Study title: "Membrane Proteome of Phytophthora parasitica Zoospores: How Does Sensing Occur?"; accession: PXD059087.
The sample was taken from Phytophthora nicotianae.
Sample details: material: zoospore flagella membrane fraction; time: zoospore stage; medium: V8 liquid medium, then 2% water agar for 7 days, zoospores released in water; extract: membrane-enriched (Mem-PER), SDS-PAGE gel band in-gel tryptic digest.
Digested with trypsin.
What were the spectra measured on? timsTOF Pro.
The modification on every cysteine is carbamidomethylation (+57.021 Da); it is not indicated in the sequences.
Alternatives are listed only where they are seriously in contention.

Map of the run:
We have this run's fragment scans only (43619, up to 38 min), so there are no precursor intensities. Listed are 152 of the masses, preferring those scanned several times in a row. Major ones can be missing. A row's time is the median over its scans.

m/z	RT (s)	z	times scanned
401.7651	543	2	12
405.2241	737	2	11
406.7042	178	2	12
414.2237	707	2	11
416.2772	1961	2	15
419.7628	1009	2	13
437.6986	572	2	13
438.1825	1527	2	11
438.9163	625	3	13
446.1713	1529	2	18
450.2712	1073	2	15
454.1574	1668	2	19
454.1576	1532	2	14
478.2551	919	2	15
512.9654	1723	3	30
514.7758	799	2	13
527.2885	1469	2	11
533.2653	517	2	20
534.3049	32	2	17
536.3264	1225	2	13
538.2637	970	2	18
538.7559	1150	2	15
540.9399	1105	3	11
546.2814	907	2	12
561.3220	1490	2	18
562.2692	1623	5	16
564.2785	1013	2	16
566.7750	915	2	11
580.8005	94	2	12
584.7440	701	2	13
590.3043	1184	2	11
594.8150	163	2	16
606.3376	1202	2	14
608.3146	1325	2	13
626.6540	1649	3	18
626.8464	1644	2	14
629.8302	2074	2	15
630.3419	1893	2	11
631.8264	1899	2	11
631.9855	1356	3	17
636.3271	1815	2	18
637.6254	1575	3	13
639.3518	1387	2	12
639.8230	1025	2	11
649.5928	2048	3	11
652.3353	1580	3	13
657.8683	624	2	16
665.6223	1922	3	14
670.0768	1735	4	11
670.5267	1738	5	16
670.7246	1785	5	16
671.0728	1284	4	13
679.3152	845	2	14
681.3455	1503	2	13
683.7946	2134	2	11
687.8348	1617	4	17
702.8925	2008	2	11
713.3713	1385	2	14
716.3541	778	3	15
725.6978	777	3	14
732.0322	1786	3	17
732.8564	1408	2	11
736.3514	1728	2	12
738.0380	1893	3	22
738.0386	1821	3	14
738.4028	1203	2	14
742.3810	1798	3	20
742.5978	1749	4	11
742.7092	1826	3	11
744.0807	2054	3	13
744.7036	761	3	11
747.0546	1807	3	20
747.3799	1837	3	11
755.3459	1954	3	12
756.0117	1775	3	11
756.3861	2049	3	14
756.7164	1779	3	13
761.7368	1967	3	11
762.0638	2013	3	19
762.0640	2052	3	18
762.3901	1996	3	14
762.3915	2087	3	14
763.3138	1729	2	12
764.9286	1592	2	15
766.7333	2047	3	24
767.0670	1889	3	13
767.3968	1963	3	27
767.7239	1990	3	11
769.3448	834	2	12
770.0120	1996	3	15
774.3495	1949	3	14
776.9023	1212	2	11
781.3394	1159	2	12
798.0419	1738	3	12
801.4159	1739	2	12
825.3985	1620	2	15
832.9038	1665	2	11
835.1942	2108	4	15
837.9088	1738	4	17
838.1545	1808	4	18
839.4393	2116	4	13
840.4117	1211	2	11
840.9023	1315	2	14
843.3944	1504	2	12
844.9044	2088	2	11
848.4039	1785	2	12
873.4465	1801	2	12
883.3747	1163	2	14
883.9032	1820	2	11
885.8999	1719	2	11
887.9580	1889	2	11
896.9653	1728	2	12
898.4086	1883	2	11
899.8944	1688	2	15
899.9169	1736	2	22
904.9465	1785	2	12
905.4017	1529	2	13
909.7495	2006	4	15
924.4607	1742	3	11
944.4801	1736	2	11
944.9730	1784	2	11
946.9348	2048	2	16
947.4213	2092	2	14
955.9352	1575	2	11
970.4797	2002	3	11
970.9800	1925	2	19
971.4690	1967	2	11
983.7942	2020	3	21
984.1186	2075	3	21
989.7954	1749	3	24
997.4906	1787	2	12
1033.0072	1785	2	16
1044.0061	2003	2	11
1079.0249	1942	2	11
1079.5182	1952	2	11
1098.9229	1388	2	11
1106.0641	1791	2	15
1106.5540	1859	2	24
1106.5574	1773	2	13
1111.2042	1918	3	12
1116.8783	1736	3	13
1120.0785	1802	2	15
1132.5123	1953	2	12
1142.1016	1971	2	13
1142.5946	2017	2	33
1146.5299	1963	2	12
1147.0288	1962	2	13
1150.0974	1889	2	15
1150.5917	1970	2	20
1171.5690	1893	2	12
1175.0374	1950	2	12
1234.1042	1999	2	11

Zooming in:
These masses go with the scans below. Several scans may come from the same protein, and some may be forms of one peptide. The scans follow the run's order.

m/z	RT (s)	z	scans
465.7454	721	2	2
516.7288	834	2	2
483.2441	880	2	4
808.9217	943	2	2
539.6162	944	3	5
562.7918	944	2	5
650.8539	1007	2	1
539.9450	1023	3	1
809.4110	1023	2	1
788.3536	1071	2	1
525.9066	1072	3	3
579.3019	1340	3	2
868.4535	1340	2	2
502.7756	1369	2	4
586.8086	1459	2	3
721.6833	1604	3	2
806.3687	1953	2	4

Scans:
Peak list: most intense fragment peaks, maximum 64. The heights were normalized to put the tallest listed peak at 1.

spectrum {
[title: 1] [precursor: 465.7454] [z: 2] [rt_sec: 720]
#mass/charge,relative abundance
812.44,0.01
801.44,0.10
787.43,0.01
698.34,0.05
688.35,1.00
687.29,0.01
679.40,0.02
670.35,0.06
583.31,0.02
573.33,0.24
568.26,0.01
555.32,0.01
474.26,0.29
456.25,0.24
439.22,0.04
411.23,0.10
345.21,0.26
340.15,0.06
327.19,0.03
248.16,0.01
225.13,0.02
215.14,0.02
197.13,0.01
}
Explained peaks:
  248.16 y2
  345.21 y3
  474.26 y4
  573.33 y5
  688.35 y6
  801.44 y7
  456.25 y4-H2O
  555.32 y5-H2O
  670.35 y6-H2O
  340.15 b3-H2O
  439.22 b4-H2O
  568.26 b5-H2O
  215.14 a2
Ranked matches:
1. ELDVEPTK | 99%
From: NAD-dependent epimerase/dehydratase domain-containing protein (L914_06019, W2JCI6)

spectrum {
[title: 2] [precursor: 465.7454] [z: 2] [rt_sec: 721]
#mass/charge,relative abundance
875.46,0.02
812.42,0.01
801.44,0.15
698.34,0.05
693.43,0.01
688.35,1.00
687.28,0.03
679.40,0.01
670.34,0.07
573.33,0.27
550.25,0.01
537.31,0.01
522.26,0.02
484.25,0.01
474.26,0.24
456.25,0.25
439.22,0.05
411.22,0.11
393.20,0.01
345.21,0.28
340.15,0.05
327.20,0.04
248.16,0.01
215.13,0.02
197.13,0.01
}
Same precursor as scan 1 and at about the same time. The peaks in common include that scan's y2, y3, y4, y5, y6 and y7.
Explained peaks:
  248.16 y2
  345.21 y3
  474.26 y4
  573.33 y5
  688.35 y6
  801.44 y7
  327.20 y3-H2O
  456.25 y4-H2O
  670.34 y6-H2O
  340.15 b3-H2O
  439.22 b4-H2O
Ranked matches:
1. ELDVEPTK | 99%
From: NAD-dependent epimerase/dehydratase domain-containing protein (L914_06019, W2JCI6)

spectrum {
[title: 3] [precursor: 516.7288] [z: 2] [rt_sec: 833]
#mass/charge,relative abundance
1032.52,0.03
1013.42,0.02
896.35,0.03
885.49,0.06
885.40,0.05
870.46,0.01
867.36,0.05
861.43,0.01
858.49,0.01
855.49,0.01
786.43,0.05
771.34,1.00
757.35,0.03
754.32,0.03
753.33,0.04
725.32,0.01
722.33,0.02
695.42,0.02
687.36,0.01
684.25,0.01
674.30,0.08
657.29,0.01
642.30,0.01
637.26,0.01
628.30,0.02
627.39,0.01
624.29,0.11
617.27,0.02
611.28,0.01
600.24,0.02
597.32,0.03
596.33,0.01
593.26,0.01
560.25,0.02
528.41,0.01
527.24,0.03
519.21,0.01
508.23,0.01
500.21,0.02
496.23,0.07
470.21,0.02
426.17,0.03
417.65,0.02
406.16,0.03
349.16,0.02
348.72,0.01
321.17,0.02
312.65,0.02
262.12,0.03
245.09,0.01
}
Explained peaks:
  560.25 y4
  617.27 y5
  674.30 y6
  771.34 y7
  262.12 b2
  757.35 b7
  885.40 b8
  406.16 y3-NH3
  600.24 y5-NH3
  753.33 y7-H2O
  754.32 y7-NH3
  867.36 y8-H2O
  245.09 b2-NH3
  508.23 precursor-NH3++
  349.16 int PGGH
  496.23 int PGGHF
  624.29 int PGGHFQ
Ranked matches:
1. FNPGGHFQE | 99%
From: NAD-dependent epimerase/dehydratase domain-containing protein (L914_06019, W2JCI6)

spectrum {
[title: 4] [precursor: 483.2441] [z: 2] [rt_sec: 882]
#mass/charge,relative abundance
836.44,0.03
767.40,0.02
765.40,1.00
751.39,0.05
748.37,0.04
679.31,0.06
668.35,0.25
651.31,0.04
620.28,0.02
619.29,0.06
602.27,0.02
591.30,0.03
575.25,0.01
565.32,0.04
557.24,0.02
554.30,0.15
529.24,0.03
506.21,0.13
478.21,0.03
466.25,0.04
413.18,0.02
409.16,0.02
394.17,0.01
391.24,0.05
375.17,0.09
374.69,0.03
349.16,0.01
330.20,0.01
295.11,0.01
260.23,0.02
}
Explained peaks:
  391.24 y3
  554.30 y4
  668.35 y5
  765.40 y6
  836.44 y7
  575.25 b5
  651.31 y5-NH3
  748.37 y6-NH3
  374.69 y6-NH3++
  394.17 b4-H2O
  557.24 b5-H2O
  295.11 int YM
  375.17 int PNY
  409.16 int NYM
  506.21 int PNYM
  619.29 int PNYMI
Ranked matches:
1. EAPNYMIK | 99%
From: NAD-dependent epimerase/dehydratase domain-containing protein (L914_06019, W2JCI6)

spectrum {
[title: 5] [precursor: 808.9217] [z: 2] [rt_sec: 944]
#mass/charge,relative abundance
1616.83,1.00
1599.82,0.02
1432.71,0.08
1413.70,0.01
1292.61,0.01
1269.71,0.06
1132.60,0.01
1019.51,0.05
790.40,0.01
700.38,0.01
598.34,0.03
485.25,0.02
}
Explained peaks:
  790.40 y7
  1019.51 y9
  1132.60 y10
  1432.71 y12
  485.25 b4
  598.34 b5
  1413.70 b12
  1616.83 precursor
Ranked matches:
1. AIYHITQDETIQGK | 90%
From: NAD-dependent epimerase/dehydratase domain-containing protein (L914_06019, W2JCI6)

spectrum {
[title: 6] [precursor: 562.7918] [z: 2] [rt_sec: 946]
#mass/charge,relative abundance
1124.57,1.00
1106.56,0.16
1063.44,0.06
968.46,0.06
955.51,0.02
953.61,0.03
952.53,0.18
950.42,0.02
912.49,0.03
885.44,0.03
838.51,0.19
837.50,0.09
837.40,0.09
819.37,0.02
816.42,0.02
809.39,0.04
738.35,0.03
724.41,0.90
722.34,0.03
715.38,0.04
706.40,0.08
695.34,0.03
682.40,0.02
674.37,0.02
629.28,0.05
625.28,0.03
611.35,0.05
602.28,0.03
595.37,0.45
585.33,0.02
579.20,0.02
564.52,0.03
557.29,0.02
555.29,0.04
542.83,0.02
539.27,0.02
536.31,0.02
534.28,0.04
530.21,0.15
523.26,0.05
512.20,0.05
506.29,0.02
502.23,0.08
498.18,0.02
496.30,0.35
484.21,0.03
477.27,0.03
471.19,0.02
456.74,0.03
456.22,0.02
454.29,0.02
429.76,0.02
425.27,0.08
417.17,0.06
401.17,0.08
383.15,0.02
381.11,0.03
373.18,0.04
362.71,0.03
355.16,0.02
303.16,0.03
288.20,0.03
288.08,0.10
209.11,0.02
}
Explained peaks:
  288.20 y2
  425.27 y3
  496.30 y4
  595.37 y5
  724.41 y6
  362.71 y6++
  837.50 y7
  952.53 y8
  534.28 y9++
  288.08 b3
  401.17 b4
  530.21 b5
  629.28 b6
  706.40 y6-H2O
  383.15 b4-H2O
  512.20 b5-H2O
  819.37 b8-H2O
  1124.57 precursor
  209.11 int AH
Ranked matches:
1. GDDLEVAHLR | 99%
From: NAD-dependent epimerase/dehydratase domain-containing protein (L914_06019, W2JCI6)

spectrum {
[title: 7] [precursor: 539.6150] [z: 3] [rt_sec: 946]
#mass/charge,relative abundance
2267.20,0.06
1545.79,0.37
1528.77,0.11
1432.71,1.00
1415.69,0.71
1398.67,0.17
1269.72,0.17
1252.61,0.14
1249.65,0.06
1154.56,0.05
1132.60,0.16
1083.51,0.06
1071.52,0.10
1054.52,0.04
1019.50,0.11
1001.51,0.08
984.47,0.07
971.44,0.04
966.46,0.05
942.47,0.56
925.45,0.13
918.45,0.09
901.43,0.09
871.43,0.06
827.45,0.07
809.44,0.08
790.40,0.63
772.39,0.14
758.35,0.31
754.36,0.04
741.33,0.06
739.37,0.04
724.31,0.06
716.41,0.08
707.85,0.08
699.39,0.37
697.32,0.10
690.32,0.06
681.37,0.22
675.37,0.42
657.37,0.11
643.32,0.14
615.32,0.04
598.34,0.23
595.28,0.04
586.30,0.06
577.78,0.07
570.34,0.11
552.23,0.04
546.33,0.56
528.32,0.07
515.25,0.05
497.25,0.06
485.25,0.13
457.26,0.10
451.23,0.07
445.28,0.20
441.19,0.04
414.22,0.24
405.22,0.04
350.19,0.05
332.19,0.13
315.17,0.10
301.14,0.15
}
The same neutral mass as scan 5, at another charge and at about the same time. Recurring here: scan 5's b4, b5, y7, y9, y10 and y12.
Explained peaks:
  332.19 y3
  445.28 y4
  546.33 y5
  675.37 y6
  790.40 y7
  918.45 y8
  1019.50 y9
  1132.60 y10
  1432.71 y12
  1545.79 y13
  485.25 b4
  598.34 b5
  699.39 b6
  350.19 b6++
  827.45 b7
  414.22 b7++
  942.47 b8
  1071.52 b9
  643.32 b11++
  315.17 y3-NH3
  528.32 y5-H2O
  657.37 y6-H2O
  772.39 y7-H2O
  901.43 y8-NH3
  1001.51 y9-H2O
  1252.61 y11-NH3
  1415.69 y12-NH3
  707.85 y12-H2O++
  1528.77 y13-NH3
  681.37 b6-H2O
  809.44 b7-H2O
  405.22 b7-H2O++
  925.45 b8-NH3
  1154.56 b10-H2O
  577.78 b10-H2O++
  457.26 a4
  570.34 a5
Ranked matches:
1. AIYHITQDETIQGK | 99%
From: NAD-dependent epimerase/dehydratase domain-containing protein (L914_06019, W2JCI6)

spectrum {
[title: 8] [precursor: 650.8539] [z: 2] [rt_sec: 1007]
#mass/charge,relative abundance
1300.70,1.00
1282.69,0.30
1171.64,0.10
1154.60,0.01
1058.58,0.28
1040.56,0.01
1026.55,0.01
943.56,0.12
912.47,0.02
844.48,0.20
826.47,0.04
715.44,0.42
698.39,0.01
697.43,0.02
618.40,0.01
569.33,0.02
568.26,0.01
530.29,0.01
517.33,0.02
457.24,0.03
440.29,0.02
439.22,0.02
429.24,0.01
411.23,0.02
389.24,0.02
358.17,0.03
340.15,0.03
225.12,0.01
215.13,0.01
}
Against scan 1, the neutral mass is about 370.22 Da heavier. Shifted by that mass: scan 1's y3 to 715.44 (y6 here), y4 to 844.48 (y7 here), y5 to 943.56 (y8 here), y6 to 1058.58 (y9 here), y7 to 1171.64 (y10 here).
Explained peaks:
  389.24 y3
  517.33 y4
  715.44 y6
  844.48 y7
  943.56 y8
  1058.58 y9
  1171.64 y10
  457.24 b4
  912.47 b8
  1154.60 b10
  697.43 y6-H2O
  826.47 y7-H2O
  1040.56 y9-H2O
  225.12 b2-H2O
  340.15 b3-H2O
  439.22 b4-H2O
  568.26 b5-H2O
  429.24 a4
  1300.70 precursor
  440.29 int PTKL
  569.33 int PTKLE
Ranked matches:
1. ELDVEPTKLEK | 99%
From: NAD-dependent epimerase/dehydratase domain-containing protein (L914_06019, W2JCI6)

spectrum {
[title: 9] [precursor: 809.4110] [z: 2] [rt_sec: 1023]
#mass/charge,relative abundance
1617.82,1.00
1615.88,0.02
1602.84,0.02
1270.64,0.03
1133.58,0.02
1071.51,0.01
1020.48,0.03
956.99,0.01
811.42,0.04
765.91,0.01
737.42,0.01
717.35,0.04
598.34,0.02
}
Against scan 5, this peptide measures about 0.98 Da heavier. The peaks in common include scan 5's b5. Moved by the same mass: scan 5's y9 to 1020.48, y10 to 1133.58.
Explained peaks:
  1020.48 y9
  1133.58 y10
  1270.64 y11
  717.35 y12++
  598.34 b5
  1071.51 b9
  1617.82 precursor
Ranked matches:
1. AIYHITQDETIQ[Deamidated]GK | 75%
2. AIYHITQ[Deamidated]DETIQGK | 10%
The fragments leave the site open.
From: NAD-dependent epimerase/dehydratase domain-containing protein (L914_06019, W2JCI6)

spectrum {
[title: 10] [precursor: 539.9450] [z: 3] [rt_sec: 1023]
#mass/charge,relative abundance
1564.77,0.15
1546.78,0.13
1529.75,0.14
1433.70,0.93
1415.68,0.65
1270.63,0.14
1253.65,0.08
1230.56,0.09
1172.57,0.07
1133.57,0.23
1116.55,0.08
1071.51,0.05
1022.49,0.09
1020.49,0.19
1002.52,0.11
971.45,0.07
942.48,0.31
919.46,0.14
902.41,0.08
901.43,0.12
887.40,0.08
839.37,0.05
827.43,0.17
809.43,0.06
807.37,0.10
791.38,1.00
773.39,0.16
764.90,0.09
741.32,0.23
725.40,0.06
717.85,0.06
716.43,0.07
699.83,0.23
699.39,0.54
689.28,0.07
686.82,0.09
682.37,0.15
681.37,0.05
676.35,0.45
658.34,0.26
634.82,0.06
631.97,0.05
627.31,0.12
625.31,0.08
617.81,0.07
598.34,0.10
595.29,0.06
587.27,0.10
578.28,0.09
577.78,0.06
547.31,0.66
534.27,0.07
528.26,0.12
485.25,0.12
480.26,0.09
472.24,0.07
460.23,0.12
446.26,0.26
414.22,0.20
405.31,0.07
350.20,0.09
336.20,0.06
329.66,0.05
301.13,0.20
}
Compared with scan 5, the neutral mass is about 0.98 Da heavier. Shared peaks include that scan's b4 and b5. Shifted by that mass: that scan's y7 to 791.38, y9 to 1020.49, y10 to 1133.57, y12 to 1433.70.
Explained peaks:
  446.26 y4
  547.31 y5
  676.35 y6
  791.38 y7
  460.23 y8++
  1020.49 y9
  1133.57 y10
  1270.63 y11
  1433.70 y12
  1546.78 y13
  485.25 b4
  598.34 b5
  699.39 b6
  350.20 b6++
  827.43 b7
  414.22 b7++
  942.48 b8
  1071.51 b9
  1172.57 b10
  658.34 y6-H2O
  901.43 y8-H2O
  902.41 y8-NH3
  1116.55 y10-NH3
  627.31 y11-NH3++
  1415.68 y12-H2O
  1529.75 y13-NH3
  764.90 y13-H2O++
  681.37 b6-H2O
  809.43 b7-H2O
  577.78 b10-H2O++
  578.28 b10-NH3++
  634.82 b11-NH3++
  534.27 precursor-NH3+++
  301.13 int YH
  480.26 int HITQ
Ranked matches:
1. AIYHITQDETIQ[Deamidated]GK | 95%
From: NAD-dependent epimerase/dehydratase domain-containing protein (L914_06019, W2JCI6)

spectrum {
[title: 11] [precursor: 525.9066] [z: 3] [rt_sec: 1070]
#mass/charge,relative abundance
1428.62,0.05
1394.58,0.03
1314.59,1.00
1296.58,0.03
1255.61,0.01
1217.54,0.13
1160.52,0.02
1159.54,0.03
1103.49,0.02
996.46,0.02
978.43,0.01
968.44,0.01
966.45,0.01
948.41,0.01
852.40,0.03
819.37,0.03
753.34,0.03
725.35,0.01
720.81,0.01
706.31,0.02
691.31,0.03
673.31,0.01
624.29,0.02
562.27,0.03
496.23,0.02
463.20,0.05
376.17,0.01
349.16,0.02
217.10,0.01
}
Against scan 3, the neutral mass is about 543.25 Da heavier. Shifted by that mass: that scan's y4 to 1103.49 (y9 here), y5 to 1160.52 (y10 here), y6 to 1217.54 (y11 here), y7 to 1314.59 (y12 here).
Explained peaks:
  376.17 y3
  463.20 y4
  562.27 y5
  691.31 y6
  819.37 y7
  966.45 y8
  1103.49 y9
  1160.52 y10
  1217.54 y11
  1314.59 y12
  1428.62 y13
  673.31 y6-H2O
  1296.58 y12-H2O
  706.31 y13-NH3++
  349.16 int PGGH
  496.23 int PGGHF
  624.29 int PGGHFQ
Ranked matches:
1. FNPGGHFQEVSGYH | 99%
From: NAD-dependent epimerase/dehydratase domain-containing protein (L914_06019, W2JCI6)

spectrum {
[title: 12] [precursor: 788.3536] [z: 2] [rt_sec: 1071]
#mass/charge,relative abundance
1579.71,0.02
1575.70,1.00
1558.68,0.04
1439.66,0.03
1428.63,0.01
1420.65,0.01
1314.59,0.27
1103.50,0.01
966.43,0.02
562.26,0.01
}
Same neutral mass as scan 11, in a different charge state and at about the same time. Recurring here: scan 11's y5, y8, y9, y12 and y13.
Explained peaks:
  562.26 y5
  966.43 y8
  1103.50 y9
  1314.59 y12
  1428.63 y13
  1420.65 b13
  1575.70 precursor
Ranked matches:
1. FNPGGHFQEVSGYH | 90%
From: NAD-dependent epimerase/dehydratase domain-containing protein (L914_06019, W2JCI6)

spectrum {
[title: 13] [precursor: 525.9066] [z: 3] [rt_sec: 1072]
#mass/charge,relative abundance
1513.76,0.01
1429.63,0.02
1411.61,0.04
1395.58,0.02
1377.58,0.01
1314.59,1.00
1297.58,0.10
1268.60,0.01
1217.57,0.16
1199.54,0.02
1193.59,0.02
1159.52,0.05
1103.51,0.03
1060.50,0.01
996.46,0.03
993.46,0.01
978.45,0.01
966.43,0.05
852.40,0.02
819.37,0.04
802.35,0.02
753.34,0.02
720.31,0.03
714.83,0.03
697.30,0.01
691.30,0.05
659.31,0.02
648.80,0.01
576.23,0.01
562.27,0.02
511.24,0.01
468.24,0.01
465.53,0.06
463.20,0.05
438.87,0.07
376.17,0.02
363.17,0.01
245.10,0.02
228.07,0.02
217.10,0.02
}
The same precursor as scan 11 and at about the same time. Recurring here: that scan's y3, y4, y5, y6, y7, y8, y9 and y12.
Explained peaks:
  376.17 y3
  463.20 y4
  562.27 y5
  691.30 y6
  819.37 y7
  966.43 y8
  1103.51 y9
  1314.59 y12
  438.87 y12+++
  714.83 y13++
  802.35 y7-NH3
  1199.54 y11-H2O
  1297.58 y12-NH3
  648.80 y12-H2O++
  1411.61 y13-NH3
  245.10 b2-NH3
  996.46 b9-H2O
Ranked matches:
1. FNPGGHFQEVSGYH | 99%
From: NAD-dependent epimerase/dehydratase domain-containing protein (L914_06019, W2JCI6)

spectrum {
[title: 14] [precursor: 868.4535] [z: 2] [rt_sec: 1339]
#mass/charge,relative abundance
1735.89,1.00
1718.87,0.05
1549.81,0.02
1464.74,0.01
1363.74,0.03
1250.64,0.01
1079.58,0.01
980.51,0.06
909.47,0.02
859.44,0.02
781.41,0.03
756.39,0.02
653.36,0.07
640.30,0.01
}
Explained peaks:
  653.36 y5
  781.41 y6
  909.47 y7
  980.51 y8
  1079.58 y9
  1250.64 y11
  1363.74 y12
  1549.81 y14
  756.39 b8
  1464.74 b14
  640.30 b7-NH3
  859.44 precursor-H2O++
  1735.89 precursor
Ranked matches:
1. VSADLGNVAQQPFHPR | 99%
From: NAD-dependent epimerase/dehydratase domain-containing protein (L914_06019, W2JCI6)

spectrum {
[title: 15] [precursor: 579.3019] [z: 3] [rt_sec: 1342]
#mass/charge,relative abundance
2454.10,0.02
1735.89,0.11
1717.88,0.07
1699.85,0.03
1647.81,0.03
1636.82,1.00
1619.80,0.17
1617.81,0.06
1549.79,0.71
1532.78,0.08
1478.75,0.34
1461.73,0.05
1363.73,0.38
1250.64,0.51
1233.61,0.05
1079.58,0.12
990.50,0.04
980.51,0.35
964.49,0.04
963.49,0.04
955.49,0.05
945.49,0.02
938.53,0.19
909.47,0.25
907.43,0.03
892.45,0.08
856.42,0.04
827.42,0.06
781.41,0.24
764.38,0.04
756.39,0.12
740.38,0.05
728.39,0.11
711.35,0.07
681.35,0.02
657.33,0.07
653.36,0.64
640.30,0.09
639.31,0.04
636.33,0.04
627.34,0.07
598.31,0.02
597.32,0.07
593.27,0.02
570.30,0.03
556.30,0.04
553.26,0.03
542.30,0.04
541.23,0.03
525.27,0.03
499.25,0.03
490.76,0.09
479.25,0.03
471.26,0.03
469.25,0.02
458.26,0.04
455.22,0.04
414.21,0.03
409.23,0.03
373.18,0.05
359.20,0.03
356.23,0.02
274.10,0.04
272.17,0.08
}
The same neutral mass as scan 14, at another charge and at about the same time. Recurring here: that scan's y5, y6, y7, y8, y9, y11, y12 and y14.
Explained peaks:
  409.23 y3
  556.30 y4
  653.36 y5
  781.41 y6
  909.47 y7
  980.51 y8
  490.76 y8++
  1079.58 y9
  597.32 y10++
  1250.64 y11
  1363.73 y12
  1478.75 y13
  1549.79 y14
  1636.82 y15
  373.18 b4
  657.33 b7
  756.39 b8
  827.42 b9
  955.49 b10
  636.33 y5-NH3
  764.38 y6-NH3
  892.45 y7-NH3
  963.49 y8-NH3
  1233.61 y11-NH3
  1461.73 y13-NH3
  1532.78 y14-NH3
  1619.80 y15-NH3
  525.27 b6-H2O
  639.31 b7-H2O
  640.30 b7-NH3
  728.39 a8
  1735.89 precursor
  274.10 int SAD
  964.49 y8-NH3 isotope
Ranked matches:
1. VSADLGNVAQQPFHPR | 99%
From: NAD-dependent epimerase/dehydratase domain-containing protein (L914_06019, W2JCI6)

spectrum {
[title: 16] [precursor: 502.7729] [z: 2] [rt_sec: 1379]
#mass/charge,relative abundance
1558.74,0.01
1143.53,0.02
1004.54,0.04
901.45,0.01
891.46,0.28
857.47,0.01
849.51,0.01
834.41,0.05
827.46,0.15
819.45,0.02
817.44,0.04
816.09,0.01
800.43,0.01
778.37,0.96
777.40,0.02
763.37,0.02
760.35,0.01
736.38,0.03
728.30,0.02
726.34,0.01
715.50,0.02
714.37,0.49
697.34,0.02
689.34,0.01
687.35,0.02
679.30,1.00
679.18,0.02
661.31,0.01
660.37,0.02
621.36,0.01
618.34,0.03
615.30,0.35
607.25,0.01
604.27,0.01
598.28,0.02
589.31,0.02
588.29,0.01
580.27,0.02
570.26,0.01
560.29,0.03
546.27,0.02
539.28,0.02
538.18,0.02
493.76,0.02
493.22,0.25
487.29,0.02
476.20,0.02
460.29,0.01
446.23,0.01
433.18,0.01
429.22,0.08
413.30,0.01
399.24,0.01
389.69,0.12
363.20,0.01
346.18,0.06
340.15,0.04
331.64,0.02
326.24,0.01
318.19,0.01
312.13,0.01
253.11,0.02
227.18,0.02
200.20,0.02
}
Explained peaks:
  346.18 y3
  493.22 y4
  679.30 y5
  340.15 y5++
  778.37 y6
  389.69 y6++
  891.46 y7
  446.23 y7++
  227.18 b2
  326.24 b3
  429.22 y4-CH4SO
  476.20 y4-NH3
  615.30 y5-CH4SO
  331.64 y5-NH3++
  714.37 y6-CH4SO
  827.46 y7-CH4SO
  1004.54 precursor
  399.24 int LVW
Ranked matches:
1. LLVWM[Oxidation]GNR | 99%
From: NAD-dependent epimerase/dehydratase domain-containing protein (L914_06019, W2JCI6)

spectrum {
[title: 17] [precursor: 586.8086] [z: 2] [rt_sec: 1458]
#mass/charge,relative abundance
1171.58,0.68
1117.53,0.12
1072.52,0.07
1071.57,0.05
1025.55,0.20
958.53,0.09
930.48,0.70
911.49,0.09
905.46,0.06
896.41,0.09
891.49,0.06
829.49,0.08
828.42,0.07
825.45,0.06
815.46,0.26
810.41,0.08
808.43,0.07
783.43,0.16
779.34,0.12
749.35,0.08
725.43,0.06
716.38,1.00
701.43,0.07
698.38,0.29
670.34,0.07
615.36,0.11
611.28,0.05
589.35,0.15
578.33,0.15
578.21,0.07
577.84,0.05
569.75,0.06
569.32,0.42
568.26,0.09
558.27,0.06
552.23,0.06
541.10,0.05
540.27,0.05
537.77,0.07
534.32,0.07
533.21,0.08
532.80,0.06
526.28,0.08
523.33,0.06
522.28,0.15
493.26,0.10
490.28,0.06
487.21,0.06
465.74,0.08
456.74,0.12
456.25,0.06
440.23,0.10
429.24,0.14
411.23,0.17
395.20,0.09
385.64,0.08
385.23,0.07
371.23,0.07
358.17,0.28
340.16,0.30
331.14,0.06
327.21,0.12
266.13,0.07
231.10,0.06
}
Compared with scan 8, the neutral mass is about 128.09 Da lighter. Shifted by that mass: that scan's y7 to 716.38 (y6 here), y8 to 815.46 (y7 here), y9 to 930.48 (y8 here).
Explained peaks:
  490.28 y4
  716.38 y6
  815.46 y7
  930.48 y8
  465.74 y8++
  522.28 y9++
  358.17 b3
  456.74 b8++
  1025.55 b9
  371.23 y3-H2O
  569.32 y5-H2O
  698.38 y6-H2O
  340.16 b3-H2O
  568.26 b5-H2O
Ranked matches:
1. ELDVEPTKLE | 99%
From: NAD-dependent epimerase/dehydratase domain-containing protein (L914_06019, W2JCI6)

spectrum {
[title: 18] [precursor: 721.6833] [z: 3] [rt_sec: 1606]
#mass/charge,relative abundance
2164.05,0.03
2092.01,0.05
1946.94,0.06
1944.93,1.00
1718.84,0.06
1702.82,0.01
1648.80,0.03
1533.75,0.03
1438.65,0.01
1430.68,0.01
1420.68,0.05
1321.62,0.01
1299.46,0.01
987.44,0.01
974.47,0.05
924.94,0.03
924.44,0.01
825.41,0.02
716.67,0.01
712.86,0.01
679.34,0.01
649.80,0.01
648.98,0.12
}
Explained peaks:
  1321.62 y11
  1420.68 y12
  1533.75 y13
  1718.84 y15
  924.44 y16++
  1944.93 y17
  648.98 y17+++
  2092.01 y18
  825.41 b8-NH3
Ranked matches:
1. AFPEANIVRPSNM[Oxidation]FGPEDR | 90%
From: NAD-dependent epimerase/dehydratase domain-containing protein (L914_06019, W2JCI6)

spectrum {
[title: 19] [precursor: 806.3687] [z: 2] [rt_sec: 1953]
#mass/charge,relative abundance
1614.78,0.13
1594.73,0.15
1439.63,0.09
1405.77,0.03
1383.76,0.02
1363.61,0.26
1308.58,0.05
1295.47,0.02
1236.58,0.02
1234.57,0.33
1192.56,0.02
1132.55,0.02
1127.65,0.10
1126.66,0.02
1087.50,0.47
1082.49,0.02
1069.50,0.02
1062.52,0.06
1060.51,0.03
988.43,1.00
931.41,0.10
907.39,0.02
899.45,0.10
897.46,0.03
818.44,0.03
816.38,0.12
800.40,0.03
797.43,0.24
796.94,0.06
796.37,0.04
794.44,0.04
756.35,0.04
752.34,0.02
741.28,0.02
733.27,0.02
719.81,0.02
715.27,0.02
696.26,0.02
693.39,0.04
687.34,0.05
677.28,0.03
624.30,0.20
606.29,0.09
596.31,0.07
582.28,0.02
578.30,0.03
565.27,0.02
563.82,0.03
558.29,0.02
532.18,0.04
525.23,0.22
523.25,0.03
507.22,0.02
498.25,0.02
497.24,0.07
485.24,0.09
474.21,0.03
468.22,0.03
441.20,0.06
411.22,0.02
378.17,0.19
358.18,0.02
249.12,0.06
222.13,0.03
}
Explained peaks:
  411.22 y3
  558.29 y4
  687.34 y5
  816.38 y6
  931.41 y7
  988.43 y8
  1087.50 y9
  1234.57 y10
  1363.61 y11
  249.12 b2
  378.17 b3
  525.23 b4
  624.30 b5
  1069.50 y9-H2O
  507.22 b4-H2O
  606.29 b5-H2O
  907.39 b8-H2O
  497.24 a4
  596.31 a5
Ranked matches:
1. TFEFVGDEEFTYK | 99%
From: NAD-dependent epimerase/dehydratase domain-containing protein (L914_06019, W2JCI6)

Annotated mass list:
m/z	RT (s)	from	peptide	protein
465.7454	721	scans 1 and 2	ELDVEPTK	NAD-dependent epimerase/dehydratase domain-containing protein (W2JCI6)
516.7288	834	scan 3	FNPGGHFQE	NAD-dependent epimerase/dehydratase domain-containing protein (W2JCI6)
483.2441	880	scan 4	EAPNYMIK	NAD-dependent epimerase/dehydratase domain-containing protein (W2JCI6)
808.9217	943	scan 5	AIYHITQDETIQGK	NAD-dependent epimerase/dehydratase domain-containing protein (W2JCI6)
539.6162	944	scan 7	AIYHITQDETIQGK	NAD-dependent epimerase/dehydratase domain-containing protein (W2JCI6)
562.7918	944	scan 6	GDDLEVAHLR	NAD-dependent epimerase/dehydratase domain-containing protein (W2JCI6)
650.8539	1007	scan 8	ELDVEPTKLEK	NAD-dependent epimerase/dehydratase domain-containing protein (W2JCI6)
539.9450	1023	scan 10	AIYHITQDETIQ[Deamidated]GK	NAD-dependent epimerase/dehydratase domain-containing protein (W2JCI6)
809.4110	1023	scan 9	AIYHITQDETIQ[Deamidated]GK (site uncertain)	NAD-dependent epimerase/dehydratase domain-containing protein (W2JCI6)
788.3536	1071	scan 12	FNPGGHFQEVSGYH	NAD-dependent epimerase/dehydratase domain-containing protein (W2JCI6)
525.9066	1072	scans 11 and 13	FNPGGHFQEVSGYH	NAD-dependent epimerase/dehydratase domain-containing protein (W2JCI6)
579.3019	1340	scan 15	VSADLGNVAQQPFHPR	NAD-dependent epimerase/dehydratase domain-containing protein (W2JCI6)
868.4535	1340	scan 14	VSADLGNVAQQPFHPR	NAD-dependent epimerase/dehydratase domain-containing protein (W2JCI6)
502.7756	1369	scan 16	LLVWM[Oxidation]GNR	NAD-dependent epimerase/dehydratase domain-containing protein (W2JCI6)
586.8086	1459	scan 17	ELDVEPTKLE	NAD-dependent epimerase/dehydratase domain-containing protein (W2JCI6)
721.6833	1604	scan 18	AFPEANIVRPSNM[Oxidation]FGPEDR	NAD-dependent epimerase/dehydratase domain-containing protein (W2JCI6)
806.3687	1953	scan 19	TFEFVGDEEFTYK	NAD-dependent epimerase/dehydratase domain-containing protein (W2JCI6)

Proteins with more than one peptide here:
- Scans 1, 2, 3, 4, 5, 6, 7, 8, 9, 10, 11, 12, 13, 14, 15, 16, 17, 18 and 19: 12 peptides of NAD-dependent epimerase/dehydratase domain-containing protein (L914_06019, W2JCI6). These scans cover residues 91-116, 206-232, 259-285 and 347-379 of its 379 residues.